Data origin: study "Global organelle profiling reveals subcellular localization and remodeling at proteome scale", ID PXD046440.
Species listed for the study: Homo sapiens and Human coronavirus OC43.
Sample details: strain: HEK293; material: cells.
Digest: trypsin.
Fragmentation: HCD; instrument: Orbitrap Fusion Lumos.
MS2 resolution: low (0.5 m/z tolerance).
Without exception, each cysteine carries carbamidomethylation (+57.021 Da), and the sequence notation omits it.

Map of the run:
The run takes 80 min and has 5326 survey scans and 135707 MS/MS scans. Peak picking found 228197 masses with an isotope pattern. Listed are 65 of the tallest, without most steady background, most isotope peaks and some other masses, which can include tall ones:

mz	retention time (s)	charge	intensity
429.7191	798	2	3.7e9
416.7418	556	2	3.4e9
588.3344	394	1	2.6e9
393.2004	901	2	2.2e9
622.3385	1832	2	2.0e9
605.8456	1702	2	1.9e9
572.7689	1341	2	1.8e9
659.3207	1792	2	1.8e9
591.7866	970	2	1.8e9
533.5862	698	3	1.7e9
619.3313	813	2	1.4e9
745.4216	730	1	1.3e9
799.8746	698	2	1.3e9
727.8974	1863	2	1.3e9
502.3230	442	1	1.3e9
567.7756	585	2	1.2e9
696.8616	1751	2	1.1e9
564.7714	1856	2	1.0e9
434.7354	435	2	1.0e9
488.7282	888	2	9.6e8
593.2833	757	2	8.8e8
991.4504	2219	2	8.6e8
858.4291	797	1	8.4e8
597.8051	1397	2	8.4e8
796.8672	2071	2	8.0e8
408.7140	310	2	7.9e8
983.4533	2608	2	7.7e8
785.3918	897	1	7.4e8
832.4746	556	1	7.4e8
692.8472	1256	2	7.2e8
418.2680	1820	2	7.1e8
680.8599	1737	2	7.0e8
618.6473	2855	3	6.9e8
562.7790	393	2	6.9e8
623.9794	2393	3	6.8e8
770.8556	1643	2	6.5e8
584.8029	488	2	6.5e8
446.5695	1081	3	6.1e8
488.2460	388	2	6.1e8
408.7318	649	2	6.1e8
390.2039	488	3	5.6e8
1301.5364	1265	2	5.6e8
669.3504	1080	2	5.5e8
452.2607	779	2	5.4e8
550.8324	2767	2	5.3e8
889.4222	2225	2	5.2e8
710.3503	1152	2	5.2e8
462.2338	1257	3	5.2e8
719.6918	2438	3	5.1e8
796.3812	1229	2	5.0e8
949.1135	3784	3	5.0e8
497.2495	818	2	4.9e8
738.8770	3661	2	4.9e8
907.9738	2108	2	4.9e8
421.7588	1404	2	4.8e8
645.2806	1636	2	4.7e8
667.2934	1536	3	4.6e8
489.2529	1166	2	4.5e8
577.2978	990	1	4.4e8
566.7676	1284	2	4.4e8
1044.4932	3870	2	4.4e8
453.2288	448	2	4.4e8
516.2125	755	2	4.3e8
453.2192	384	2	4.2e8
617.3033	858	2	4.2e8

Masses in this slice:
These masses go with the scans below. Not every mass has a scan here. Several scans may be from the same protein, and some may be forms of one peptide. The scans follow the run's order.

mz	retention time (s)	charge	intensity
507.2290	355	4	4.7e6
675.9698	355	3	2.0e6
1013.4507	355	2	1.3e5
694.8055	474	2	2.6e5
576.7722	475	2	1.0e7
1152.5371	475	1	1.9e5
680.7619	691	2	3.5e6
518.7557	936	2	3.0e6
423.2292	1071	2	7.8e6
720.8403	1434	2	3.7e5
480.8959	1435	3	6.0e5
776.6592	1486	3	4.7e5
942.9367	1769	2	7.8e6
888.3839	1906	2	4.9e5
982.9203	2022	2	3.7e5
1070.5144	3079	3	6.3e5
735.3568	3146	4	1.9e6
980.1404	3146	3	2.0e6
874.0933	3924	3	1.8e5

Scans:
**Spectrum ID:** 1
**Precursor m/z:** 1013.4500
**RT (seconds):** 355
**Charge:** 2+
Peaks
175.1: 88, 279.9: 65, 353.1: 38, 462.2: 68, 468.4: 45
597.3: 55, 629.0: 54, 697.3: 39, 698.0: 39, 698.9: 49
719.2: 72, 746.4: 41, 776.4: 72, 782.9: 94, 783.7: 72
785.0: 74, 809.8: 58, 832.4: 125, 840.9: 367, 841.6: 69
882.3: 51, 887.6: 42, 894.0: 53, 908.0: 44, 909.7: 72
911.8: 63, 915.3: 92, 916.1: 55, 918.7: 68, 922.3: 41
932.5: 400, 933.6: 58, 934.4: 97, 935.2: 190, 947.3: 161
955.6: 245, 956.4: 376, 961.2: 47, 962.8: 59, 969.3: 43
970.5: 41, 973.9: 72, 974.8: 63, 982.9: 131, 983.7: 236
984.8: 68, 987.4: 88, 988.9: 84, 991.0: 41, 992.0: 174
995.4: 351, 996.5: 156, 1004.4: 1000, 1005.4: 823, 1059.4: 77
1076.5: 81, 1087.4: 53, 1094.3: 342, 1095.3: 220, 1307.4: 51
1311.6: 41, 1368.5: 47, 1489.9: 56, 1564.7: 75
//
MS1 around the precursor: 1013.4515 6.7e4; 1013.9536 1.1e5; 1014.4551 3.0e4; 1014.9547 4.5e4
Putative peptide: DTENHTSHGDGRQEVTSR
Confidence: 99%
Alternative assignments: none found
Peak labels: 175.1: y1, 462.2: y4, 597.3: b5, 719.2: y6, 782.9: b14²⁺, 840.9: y15²⁺, 915.3: y8-NH3, 922.3: b8, 932.5: y8, 933.6: y8 13C, 956.4: y17²⁺, 1004.4: parent-H2O²⁺, 1076.5: b10-H2O, 1087.4: y10-NH3, 1094.3: b10, 1095.3: b10 13C, 1307.4: b12, 1311.6: y12-NH3, 1564.7: b14

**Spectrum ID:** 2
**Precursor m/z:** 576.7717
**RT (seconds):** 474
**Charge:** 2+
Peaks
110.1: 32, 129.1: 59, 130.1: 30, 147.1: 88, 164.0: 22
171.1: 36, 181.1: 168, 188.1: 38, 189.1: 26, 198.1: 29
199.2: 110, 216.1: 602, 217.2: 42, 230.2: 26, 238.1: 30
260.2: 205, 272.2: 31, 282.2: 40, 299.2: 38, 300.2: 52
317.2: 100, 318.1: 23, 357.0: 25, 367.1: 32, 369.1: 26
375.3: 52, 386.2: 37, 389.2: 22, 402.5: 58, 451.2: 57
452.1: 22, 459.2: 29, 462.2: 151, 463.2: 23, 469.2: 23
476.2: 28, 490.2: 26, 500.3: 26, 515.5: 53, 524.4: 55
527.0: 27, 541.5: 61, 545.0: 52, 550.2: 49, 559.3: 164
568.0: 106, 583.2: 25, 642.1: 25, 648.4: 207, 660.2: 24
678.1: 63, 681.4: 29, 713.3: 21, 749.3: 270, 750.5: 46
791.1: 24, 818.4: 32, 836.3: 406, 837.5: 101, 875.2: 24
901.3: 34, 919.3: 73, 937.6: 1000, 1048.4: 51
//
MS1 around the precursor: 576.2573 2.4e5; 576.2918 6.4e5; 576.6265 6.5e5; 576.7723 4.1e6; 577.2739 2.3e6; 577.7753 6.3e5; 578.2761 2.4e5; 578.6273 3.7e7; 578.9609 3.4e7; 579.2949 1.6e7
Putative peptide: SQTSTADSDLK
Confidence: 99%
Alternative assignments: none found
Peak labels: 129.1: y1-H2O, 147.1: y1, 188.1: a2, 198.1: b2-H2O, 199.2: b2-NH3, 216.1: b2, 260.2: y2, 299.2: b3-H2O, 300.2: b3-NH3, 317.2: b3, 375.3: y3, 386.2: b4-H2O, 462.2: y4, 463.2: y4 13C, 469.2: y9²⁺, 559.3: b6-NH3 or y5-H2O, 568.0: parent-H2O²⁺, 648.4: y6, 749.3: y7, 750.5: y7 13C, 818.4: y8-H2O, 836.3: y8, 837.5: y8 13C, 937.6: y9

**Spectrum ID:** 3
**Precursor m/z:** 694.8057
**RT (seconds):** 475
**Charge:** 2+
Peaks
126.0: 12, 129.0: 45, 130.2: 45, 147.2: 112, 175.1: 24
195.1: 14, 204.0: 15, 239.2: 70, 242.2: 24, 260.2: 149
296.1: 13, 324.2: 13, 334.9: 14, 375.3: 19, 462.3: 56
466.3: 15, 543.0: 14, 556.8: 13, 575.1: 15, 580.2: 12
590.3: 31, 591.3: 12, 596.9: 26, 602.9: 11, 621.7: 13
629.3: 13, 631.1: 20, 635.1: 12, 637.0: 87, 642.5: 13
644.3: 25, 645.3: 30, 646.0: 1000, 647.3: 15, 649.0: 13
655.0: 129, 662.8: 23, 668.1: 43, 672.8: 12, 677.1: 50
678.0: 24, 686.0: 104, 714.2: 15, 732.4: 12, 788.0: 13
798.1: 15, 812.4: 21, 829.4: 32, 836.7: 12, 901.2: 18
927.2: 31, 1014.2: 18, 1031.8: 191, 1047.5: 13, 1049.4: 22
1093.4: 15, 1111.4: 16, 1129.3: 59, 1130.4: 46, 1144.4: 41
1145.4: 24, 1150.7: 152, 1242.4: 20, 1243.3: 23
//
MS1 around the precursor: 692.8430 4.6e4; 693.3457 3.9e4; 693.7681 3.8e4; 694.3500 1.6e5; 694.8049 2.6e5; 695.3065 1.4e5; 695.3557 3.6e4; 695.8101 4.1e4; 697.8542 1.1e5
Relative to scan 2, this peptide measures about 236.07 Da heavier. Recurring here: scan 2's y1, y2 and y4.
Putative peptide: RS(ph)QTSTADSDLK
Confidence: 60%
Alternative assignments: RSQTS(ph)TADSDLK (20%); RSQT(ph)STADSDLK (15%)
Same sequence; the site is what is uncertain.
Peak labels for the leading candidate: 130.2: y1-NH3, 147.2: y1, 242.2: y2-H2O, 260.2: y2, 462.3: y4, 646.0: parent-H3PO4²⁺, 686.0: parent-H2O²⁺, 812.4: b7, 829.4: b8-H3PO4, 1144.4: b11-H3PO4, 1145.4: b11-H3PO4 13C

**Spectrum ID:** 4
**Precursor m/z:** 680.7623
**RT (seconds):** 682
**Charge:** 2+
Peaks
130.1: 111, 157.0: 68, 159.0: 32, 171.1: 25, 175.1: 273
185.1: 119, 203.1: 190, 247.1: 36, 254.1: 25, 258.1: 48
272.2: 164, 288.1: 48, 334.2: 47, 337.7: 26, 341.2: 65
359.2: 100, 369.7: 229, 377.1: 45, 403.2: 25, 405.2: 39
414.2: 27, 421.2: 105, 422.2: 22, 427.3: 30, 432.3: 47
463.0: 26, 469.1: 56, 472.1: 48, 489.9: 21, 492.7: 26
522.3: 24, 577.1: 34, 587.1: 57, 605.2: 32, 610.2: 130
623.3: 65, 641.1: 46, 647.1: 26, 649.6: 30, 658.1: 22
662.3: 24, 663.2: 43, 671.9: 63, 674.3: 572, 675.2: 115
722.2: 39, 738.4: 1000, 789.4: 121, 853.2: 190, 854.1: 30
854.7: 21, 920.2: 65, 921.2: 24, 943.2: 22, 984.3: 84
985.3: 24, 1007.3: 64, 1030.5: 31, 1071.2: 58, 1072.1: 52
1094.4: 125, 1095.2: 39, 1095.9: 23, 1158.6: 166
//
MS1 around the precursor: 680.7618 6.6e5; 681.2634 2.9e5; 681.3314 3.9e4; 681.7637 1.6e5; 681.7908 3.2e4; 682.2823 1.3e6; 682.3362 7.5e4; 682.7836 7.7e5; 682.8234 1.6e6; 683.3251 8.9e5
Putative peptide: TTSSMDPGDM(ox)M(ox)R
Confidence: 99%
Alternative assignments: none found
Peak labels: 157.0: y1-H2O, 175.1: y1 or a2, 185.1: b2-H2O, 203.1: b2, 272.2: b3-H2O, 359.2: b4-H2O, 369.7: y6²⁺, 377.1: b4, 427.3: y7²⁺, 469.1: y3, 492.7: y8²⁺, 605.2: b6-H2O, 641.1: y5, 671.9: parent-H2O²⁺, 738.4: y6, 853.2: y7, 854.1: y7 13C, 984.3: y8, 985.3: y8 13C, 1158.6: y10

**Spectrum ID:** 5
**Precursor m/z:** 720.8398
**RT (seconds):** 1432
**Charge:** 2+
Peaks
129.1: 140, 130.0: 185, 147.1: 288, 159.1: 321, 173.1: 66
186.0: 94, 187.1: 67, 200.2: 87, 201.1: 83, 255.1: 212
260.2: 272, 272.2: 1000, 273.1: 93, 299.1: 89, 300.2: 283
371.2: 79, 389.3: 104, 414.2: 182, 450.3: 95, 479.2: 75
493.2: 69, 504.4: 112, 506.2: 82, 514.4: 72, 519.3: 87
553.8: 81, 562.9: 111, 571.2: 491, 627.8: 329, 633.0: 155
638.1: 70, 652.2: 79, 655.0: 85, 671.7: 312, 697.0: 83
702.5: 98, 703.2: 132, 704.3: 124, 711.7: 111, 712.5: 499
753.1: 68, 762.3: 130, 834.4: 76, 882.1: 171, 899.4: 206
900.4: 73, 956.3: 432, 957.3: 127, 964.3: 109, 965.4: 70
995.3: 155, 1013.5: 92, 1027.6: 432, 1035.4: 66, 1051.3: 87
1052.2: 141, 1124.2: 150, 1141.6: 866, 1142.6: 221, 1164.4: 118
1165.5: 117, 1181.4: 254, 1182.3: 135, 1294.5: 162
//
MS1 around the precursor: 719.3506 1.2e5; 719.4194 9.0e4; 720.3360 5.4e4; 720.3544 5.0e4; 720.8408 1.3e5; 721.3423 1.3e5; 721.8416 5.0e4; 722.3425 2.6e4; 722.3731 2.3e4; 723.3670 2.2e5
Putative peptide: WINAGHEEDELK
Confidence: 99%
Alternative assignments: none found
Peak labels: 129.1: y1-H2O, 130.0: y1-NH3, 147.1: y1, 260.2: y2, 272.2: a2, 300.2: b2, 371.2: y3-H2O, 389.3: y3, 414.2: b3, 450.3: y7²⁺, 479.2: y8²⁺, 504.4: y4, 571.2: y10²⁺, 627.8: y11²⁺, 633.0: y5, 711.7: parent-H2O²⁺, 762.3: y6, 899.4: y7, 900.4: y7 13C, 956.3: y8, 957.3: y8 13C, 1027.6: y9, 1035.4: b9-NH3, 1052.2: b9, 1141.6: y10, 1142.6: y10 13C, 1164.4: b10-NH3, 1181.4: b10, 1182.3: b10 13C, 1294.5: b11

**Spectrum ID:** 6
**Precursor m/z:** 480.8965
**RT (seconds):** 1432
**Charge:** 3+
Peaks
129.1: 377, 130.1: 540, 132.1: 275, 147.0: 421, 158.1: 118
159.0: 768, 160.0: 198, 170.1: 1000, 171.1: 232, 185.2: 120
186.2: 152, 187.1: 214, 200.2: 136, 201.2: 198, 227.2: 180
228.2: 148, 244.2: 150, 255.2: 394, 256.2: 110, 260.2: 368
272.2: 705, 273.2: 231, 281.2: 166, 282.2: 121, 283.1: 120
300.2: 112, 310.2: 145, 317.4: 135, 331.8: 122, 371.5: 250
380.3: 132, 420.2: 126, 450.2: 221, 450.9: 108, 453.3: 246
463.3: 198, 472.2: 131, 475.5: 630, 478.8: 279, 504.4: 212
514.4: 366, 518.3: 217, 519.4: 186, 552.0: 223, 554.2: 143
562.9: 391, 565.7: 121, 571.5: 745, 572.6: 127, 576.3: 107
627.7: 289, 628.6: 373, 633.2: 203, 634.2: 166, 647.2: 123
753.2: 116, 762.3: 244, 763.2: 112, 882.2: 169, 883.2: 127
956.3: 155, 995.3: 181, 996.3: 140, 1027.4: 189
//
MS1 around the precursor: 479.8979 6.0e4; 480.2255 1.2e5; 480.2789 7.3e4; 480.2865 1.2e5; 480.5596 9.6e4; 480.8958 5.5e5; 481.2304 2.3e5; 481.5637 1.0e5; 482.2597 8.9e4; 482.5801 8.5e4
The same neutral mass as scan 5, in a different charge state and at about the same time. Recurring here: that scan's y5, y6, y7²⁺, y8, y8²⁺, y9, y10²⁺ and y11²⁺.
Putative peptide: WINAGHEEDELK
Confidence: 99%
Alternative assignments: none found
Peak labels: 129.1: y1-H2O, 147.0: y1, 159.0: Imm-W, 260.2: y2, 272.2: a2, 300.2: b2, 450.2: y7²⁺, 478.8: y8²⁺, 514.4: y9²⁺, 571.5: y10²⁺, 627.7: y11²⁺, 633.2: y5, 762.3: y6, 763.2: y6 13C, 956.3: y8, 1027.4: y9

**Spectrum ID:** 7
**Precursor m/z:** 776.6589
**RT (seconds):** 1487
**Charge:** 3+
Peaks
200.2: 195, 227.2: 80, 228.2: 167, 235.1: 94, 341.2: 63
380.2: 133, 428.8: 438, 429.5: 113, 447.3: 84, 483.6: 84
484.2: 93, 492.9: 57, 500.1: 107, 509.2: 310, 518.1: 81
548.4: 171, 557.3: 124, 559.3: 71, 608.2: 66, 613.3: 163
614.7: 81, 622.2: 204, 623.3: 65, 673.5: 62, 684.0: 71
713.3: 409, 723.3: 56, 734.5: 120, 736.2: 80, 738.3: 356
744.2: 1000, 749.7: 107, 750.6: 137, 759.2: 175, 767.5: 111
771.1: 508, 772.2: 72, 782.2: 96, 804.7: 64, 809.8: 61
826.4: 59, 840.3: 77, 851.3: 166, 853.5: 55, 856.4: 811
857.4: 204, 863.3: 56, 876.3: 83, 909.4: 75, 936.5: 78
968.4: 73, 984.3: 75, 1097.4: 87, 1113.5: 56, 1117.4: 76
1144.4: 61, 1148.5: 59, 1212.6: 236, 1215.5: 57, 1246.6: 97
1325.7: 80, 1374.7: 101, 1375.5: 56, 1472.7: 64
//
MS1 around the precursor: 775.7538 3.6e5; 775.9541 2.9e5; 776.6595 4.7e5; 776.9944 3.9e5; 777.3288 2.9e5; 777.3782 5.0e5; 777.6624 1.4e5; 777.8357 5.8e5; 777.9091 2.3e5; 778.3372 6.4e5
Putative peptide: CRNS(ph)IASCADEQPHIGNYR
Confidence: 80%
Alternative assignments: CRNSIAS(ph)CADEQPHIGNYR (10%)
Same sequence; the site is what is uncertain.
Peak labels for the leading candidate: 380.2: y6²⁺, 428.8: y7²⁺, 492.9: y8²⁺, 500.1: b4-H3PO4, 509.2: y4, 548.4: y9-H2O²⁺, 557.3: y9²⁺, 559.3: b10-H3PO4²⁺, 608.2: b10²⁺, 613.3: b5-H3PO4, 614.7: y10²⁺, 622.2: y5, 623.3: y5 13C, 723.3: y18³⁺, 736.2: b13-H3PO4²⁺, 744.2: parent-H3PO4³⁺, 759.2: y6, 782.2: b6, 804.7: b14-H3PO4²⁺, 809.8: y14²⁺, 851.3: b7-H2O, 856.4: y7, 857.4: y7 13C, 984.3: y8, 1113.5: y9, 1117.4: b10-H3PO4, 1215.5: b10, 1472.7: b12

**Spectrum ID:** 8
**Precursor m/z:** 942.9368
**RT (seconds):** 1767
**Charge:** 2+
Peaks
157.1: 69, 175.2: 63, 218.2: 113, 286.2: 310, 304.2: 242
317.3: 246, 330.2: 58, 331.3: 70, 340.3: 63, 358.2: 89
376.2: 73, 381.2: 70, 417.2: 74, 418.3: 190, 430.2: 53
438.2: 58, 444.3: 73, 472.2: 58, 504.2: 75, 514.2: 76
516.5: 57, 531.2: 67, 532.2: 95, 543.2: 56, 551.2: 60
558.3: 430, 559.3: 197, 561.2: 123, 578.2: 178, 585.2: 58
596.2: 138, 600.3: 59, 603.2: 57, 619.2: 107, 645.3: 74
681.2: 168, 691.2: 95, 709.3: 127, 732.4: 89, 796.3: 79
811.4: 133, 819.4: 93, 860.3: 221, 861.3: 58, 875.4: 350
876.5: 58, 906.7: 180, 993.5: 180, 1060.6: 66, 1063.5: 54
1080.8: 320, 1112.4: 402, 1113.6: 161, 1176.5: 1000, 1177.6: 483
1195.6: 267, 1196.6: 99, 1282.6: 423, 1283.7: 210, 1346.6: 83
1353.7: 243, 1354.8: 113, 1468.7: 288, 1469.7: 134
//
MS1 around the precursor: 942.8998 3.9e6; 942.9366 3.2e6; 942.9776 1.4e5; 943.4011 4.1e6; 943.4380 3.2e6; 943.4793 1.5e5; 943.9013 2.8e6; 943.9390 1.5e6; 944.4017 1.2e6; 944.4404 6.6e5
Putative peptide: SSELDASDSSSSSNLSLAK
Confidence: 99%
Alternative assignments: none found
Peak labels: 157.1: b2-H2O, 175.2: b2, 218.2: y2, 286.2: b3-H2O, 304.2: b3, 331.3: y3, 417.2: b4, 418.3: y4, 504.2: a5, 514.2: b5-H2O, 531.2: y5, 532.2: b5, 585.2: b6-H2O, 603.2: b6, 645.3: y6, 732.4: y7, 819.4: y8, 906.7: y9, 993.5: y10, 1063.5: y11-NH3, 1080.8: y11, 1195.6: y12, 1196.6: y12 13C, 1282.6: y13, 1283.7: y13 13C, 1353.7: y14, 1354.8: y14 13C, 1468.7: y15, 1469.7: y15 13C

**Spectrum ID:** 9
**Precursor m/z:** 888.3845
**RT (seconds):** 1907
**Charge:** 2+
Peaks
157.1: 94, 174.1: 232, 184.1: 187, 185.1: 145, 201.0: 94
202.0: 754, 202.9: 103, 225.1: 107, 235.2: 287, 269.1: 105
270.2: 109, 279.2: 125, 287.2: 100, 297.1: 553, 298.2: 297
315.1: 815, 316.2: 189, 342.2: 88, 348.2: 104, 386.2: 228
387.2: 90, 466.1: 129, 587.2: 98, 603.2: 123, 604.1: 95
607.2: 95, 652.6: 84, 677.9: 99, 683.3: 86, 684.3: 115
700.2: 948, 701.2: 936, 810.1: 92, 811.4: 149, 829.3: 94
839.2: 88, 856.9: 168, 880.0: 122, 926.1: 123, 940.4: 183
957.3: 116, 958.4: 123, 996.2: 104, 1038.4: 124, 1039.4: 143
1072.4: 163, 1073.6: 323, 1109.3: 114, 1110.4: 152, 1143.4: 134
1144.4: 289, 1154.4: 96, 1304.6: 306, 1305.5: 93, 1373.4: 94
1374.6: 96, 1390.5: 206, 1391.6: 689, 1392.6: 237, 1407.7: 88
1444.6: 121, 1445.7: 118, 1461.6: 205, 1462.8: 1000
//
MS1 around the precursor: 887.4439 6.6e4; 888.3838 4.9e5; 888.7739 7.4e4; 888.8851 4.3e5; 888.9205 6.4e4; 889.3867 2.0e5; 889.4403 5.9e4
Putative peptide: NSIASCADEQPHIGNY
Confidence: 99%
Alternative assignments: none found
Peak labels: 174.1: a2, 184.1: b2-H2O, 202.0: b2, 287.2: a3, 297.1: b3-H2O, 315.1: b3, 386.2: b4, 466.1: y4, 603.2: y5, 652.6: y11²⁺, 683.3: y6-NH3, 700.2: y6, 811.4: y7-NH3, 940.4: y8-NH3, 957.3: y8, 1072.4: y9, 1143.4: y10, 1373.4: y12-NH3, 1374.6: y12-NH3 13C, 1390.5: y12, 1444.6: y13-NH3, 1445.7: y13-NH3 13C, 1461.6: y13

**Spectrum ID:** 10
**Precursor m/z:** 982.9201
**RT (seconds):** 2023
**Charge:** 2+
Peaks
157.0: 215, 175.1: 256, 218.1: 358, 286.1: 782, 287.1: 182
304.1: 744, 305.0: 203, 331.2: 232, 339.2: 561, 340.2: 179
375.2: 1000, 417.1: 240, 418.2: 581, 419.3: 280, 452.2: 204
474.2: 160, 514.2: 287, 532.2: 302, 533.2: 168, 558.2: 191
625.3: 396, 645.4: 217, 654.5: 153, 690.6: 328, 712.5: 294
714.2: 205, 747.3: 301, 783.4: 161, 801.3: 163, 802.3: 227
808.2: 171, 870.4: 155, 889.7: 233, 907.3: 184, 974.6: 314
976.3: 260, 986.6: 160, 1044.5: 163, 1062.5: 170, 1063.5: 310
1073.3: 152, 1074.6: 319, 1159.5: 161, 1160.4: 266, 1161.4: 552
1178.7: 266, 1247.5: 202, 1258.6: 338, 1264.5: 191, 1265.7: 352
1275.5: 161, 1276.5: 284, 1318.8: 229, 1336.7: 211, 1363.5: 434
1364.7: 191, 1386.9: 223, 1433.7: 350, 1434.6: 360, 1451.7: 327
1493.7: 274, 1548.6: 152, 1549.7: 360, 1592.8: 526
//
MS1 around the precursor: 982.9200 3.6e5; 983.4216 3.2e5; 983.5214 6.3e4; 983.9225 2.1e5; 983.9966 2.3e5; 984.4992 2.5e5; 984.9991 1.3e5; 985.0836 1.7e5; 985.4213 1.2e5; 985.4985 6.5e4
Against scan 8, the neutral mass is about 79.97 Da heavier. Shared peaks include scan 8's b2, b3, b4, b5, y2, y3, y4 and y6. Moved by the same mass: scan 8's y10 to 1073.3, y11 to 1160.4, y12 to 1275.5, y14 to 1433.7, y15 to 1548.6.
Putative peptide: SSELDASDSSSSS(ph)NLSLAK
Confidence: 60%
Alternative assignments: SSELDASDSSSS(ph)SNLSLAK (25%); SSELDASDSSS(ph)SSNLSLAK (10%)
Same sequence; the site is what is uncertain.
Peak labels for the leading candidate: 157.0: b2-H2O, 175.1: b2, 218.1: y2, 286.1: b3-H2O, 304.1: b3, 331.2: y3, 417.1: b4, 418.2: y4, 514.2: b5-H2O, 532.2: b5, 645.4: y6, 801.3: y8-H3PO4, 1062.5: y11-H3PO4, 1073.3: y10, 1160.4: y11, 1264.5: y13-H3PO4, 1275.5: y12, 1433.7: y14, 1434.6: b14, 1548.6: y15

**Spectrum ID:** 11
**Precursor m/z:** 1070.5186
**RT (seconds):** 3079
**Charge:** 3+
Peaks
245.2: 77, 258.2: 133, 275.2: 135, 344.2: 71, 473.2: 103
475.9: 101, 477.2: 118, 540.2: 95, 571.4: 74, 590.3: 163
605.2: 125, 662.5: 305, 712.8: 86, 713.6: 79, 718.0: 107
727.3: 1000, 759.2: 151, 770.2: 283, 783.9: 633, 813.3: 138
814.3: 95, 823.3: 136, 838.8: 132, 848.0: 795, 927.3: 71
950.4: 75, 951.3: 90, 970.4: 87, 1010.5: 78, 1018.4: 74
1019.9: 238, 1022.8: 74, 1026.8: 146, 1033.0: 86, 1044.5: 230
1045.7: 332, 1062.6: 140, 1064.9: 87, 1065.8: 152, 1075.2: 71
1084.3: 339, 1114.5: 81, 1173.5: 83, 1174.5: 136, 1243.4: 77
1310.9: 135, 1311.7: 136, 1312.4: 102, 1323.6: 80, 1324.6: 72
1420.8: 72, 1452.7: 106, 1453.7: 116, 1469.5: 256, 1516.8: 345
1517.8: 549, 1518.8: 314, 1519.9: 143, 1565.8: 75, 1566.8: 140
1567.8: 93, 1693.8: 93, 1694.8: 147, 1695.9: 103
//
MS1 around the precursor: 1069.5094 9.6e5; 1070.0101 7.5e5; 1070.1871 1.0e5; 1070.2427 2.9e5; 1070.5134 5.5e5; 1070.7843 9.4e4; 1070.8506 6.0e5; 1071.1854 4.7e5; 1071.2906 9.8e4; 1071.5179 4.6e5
Putative peptide: DRWINAGHEEDELKPFVEPELDISDQK
Confidence: 99%
Alternative assignments: none found
Peak labels: 258.2: y2-NH3, 275.2: y2, 475.9: b8²⁺, 477.2: y4, 540.2: b9²⁺, 571.4: b4, 590.3: y5, 605.2: b10²⁺, 662.5: b11²⁺, 727.3: b12²⁺, 759.2: y13²⁺, 813.3: b7, 823.3: y14²⁺, 838.8: b14-NH3²⁺ or b14-H2O²⁺, 950.4: b8, 1044.5: y9, 1062.6: b9-NH3, 1064.9: parent-H2O³⁺, 1173.5: y10, 1310.9: b22²⁺, 1323.6: b11, 1324.6: b11 13C, 1452.7: b12, 1453.7: b12 13C, 1516.8: y13, 1565.8: b13, 1693.8: b14

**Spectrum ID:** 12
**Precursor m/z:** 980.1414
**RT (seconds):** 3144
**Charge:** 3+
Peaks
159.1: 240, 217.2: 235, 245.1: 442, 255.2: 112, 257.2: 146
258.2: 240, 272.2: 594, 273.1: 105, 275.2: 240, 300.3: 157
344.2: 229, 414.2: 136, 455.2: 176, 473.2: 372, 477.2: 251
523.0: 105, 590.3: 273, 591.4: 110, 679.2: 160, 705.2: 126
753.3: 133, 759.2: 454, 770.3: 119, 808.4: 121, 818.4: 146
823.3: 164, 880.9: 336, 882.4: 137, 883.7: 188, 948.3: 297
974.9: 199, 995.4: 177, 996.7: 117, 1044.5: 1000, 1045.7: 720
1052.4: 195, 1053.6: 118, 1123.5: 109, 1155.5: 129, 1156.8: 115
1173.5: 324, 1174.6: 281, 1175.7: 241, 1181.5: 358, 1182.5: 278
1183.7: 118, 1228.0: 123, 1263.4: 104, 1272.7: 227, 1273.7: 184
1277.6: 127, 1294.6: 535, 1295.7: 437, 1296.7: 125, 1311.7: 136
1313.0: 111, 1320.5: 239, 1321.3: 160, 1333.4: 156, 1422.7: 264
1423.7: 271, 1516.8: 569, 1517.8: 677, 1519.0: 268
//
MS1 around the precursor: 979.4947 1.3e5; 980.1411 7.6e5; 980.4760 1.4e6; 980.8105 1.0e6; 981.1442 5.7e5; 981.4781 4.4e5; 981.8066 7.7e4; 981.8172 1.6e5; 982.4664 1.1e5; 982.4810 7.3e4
Compared with scan 11, this peptide measures about 271.13 Da lighter. The peaks in common include that scan's y2, y4, y5, y9, y10, y13, y13²⁺ and y14²⁺. Moved by the same mass: that scan's b4 to 300.3 (b2 here), b8 to 679.2 (b6 here), b11 to 1052.4 (b9 here), b12 to 1181.5 (b10 here), b13 to 1294.6 (b11 here).
Putative peptide: WINAGHEEDELKPFVEPELDISDQK
Confidence: 99%
Alternative assignments: none found
Peak labels: 159.1: Imm-W, 257.2: y2-H2O, 258.2: y2-NH3, 272.2: a2, 275.2: y2, 300.3: b2, 414.2: b3, 477.2: y4, 523.0: y9²⁺, 590.3: y5, 679.2: b6, 705.2: y6 or y18-H2O³⁺, 759.2: y13²⁺, 808.4: b7, 818.4: y7, 823.3: y14²⁺, 880.9: y23³⁺, 883.7: b15²⁺, 948.3: b16²⁺, 996.7: b17²⁺, 1044.5: y9, 1052.4: b9, 1155.5: y10-H2O, 1173.5: y10, 1174.6: y10 13C, 1181.5: b10, 1182.5: b10 13C, 1228.0: y21²⁺, 1263.4: y22²⁺, 1272.7: y11, 1273.7: y11 13C, 1277.6: b11-NH3, 1294.6: b11, 1295.7: b11 13C, 1320.5: y23²⁺, 1422.7: b12, 1423.7: b12 13C, 1516.8: y13

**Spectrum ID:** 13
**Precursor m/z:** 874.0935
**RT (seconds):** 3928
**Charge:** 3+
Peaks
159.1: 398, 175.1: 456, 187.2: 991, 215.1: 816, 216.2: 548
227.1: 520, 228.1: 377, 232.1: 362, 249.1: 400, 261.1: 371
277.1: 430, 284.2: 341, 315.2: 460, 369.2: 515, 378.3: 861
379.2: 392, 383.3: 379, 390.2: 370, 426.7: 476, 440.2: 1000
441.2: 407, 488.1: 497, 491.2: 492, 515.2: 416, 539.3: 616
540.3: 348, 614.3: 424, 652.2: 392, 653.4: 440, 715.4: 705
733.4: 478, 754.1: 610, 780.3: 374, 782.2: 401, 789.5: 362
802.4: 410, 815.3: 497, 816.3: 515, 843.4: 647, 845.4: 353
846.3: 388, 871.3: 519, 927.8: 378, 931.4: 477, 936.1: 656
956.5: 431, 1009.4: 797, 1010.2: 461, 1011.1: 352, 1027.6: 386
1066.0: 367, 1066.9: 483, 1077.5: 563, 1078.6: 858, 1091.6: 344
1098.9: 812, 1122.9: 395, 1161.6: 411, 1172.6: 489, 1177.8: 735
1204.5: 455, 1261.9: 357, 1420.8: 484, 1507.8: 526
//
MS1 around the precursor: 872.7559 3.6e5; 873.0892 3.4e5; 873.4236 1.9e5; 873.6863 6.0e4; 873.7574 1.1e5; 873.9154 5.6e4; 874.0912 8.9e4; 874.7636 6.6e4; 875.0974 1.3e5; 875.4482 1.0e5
Putative peptide: TLYLIM(ox)EYASGGEVFDYLVAHGR
Confidence: 99%
Alternative assignments: none found
Peak labels: 175.1: y1, 187.2: a2, 215.1: b2, 232.1: y2, 369.2: y3, 378.3: b3, 440.2: y4, 441.2: y4 13C, 491.2: b4, 539.3: y5, 652.2: y6, 653.4: y11²⁺, 754.1: y14²⁺, 789.5: y15²⁺, 815.3: y7, 846.3: b15²⁺, 871.3: y16²⁺, 1009.4: y18²⁺, 1077.5: y9

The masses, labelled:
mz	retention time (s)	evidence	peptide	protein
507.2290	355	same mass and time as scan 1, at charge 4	DTENHTSHGDGRQEVTSR	MARK3
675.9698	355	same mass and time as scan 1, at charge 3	DTENHTSHGDGRQEVTSR	MARK3
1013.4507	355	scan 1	DTENHTSHGDGRQEVTSR	MARK3
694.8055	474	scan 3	RS(ph)QTSTADSDLK (site uncertain)	MARK3
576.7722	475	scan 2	SQTSTADSDLK	MARK3
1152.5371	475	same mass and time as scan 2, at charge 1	SQTSTADSDLK	MARK3
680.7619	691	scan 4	TTSSMDPGDM(ox)M(ox)R	MARK3
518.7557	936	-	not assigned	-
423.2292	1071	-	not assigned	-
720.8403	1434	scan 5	WINAGHEEDELK	MARK3
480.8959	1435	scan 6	WINAGHEEDELK	MARK3
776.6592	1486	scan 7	CRNS(ph)IASCADEQPHIGNYR (site uncertain)	MARK3
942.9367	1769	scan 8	SSELDASDSSSSSNLSLAK	MARK3
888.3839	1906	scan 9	NSIASCADEQPHIGNY	MARK3
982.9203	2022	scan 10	SSELDASDSSSSS(ph)NLSLAK (site uncertain)	MARK3
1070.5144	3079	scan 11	DRWINAGHEEDELKPFVEPELDISDQK	MARK3
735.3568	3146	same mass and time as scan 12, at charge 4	WINAGHEEDELKPFVEPELDISDQK	MARK3
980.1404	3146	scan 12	WINAGHEEDELKPFVEPELDISDQK	MARK3
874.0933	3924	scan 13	TLYLIM(ox)EYASGGEVFDYLVAHGR	MARK3

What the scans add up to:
- Scans 1, 2, 3, 4, 5, 6, 7, 8, 9, 10, 11, 12 and 13: 11 peptides of MAP/microtubule affinity-regulating kinase 3 (MARK3, P27448). These scans cover residues 14-31, 39-57, 127-149, 304-330, 368-386, 435-446 and 666-677 of its 753 residues.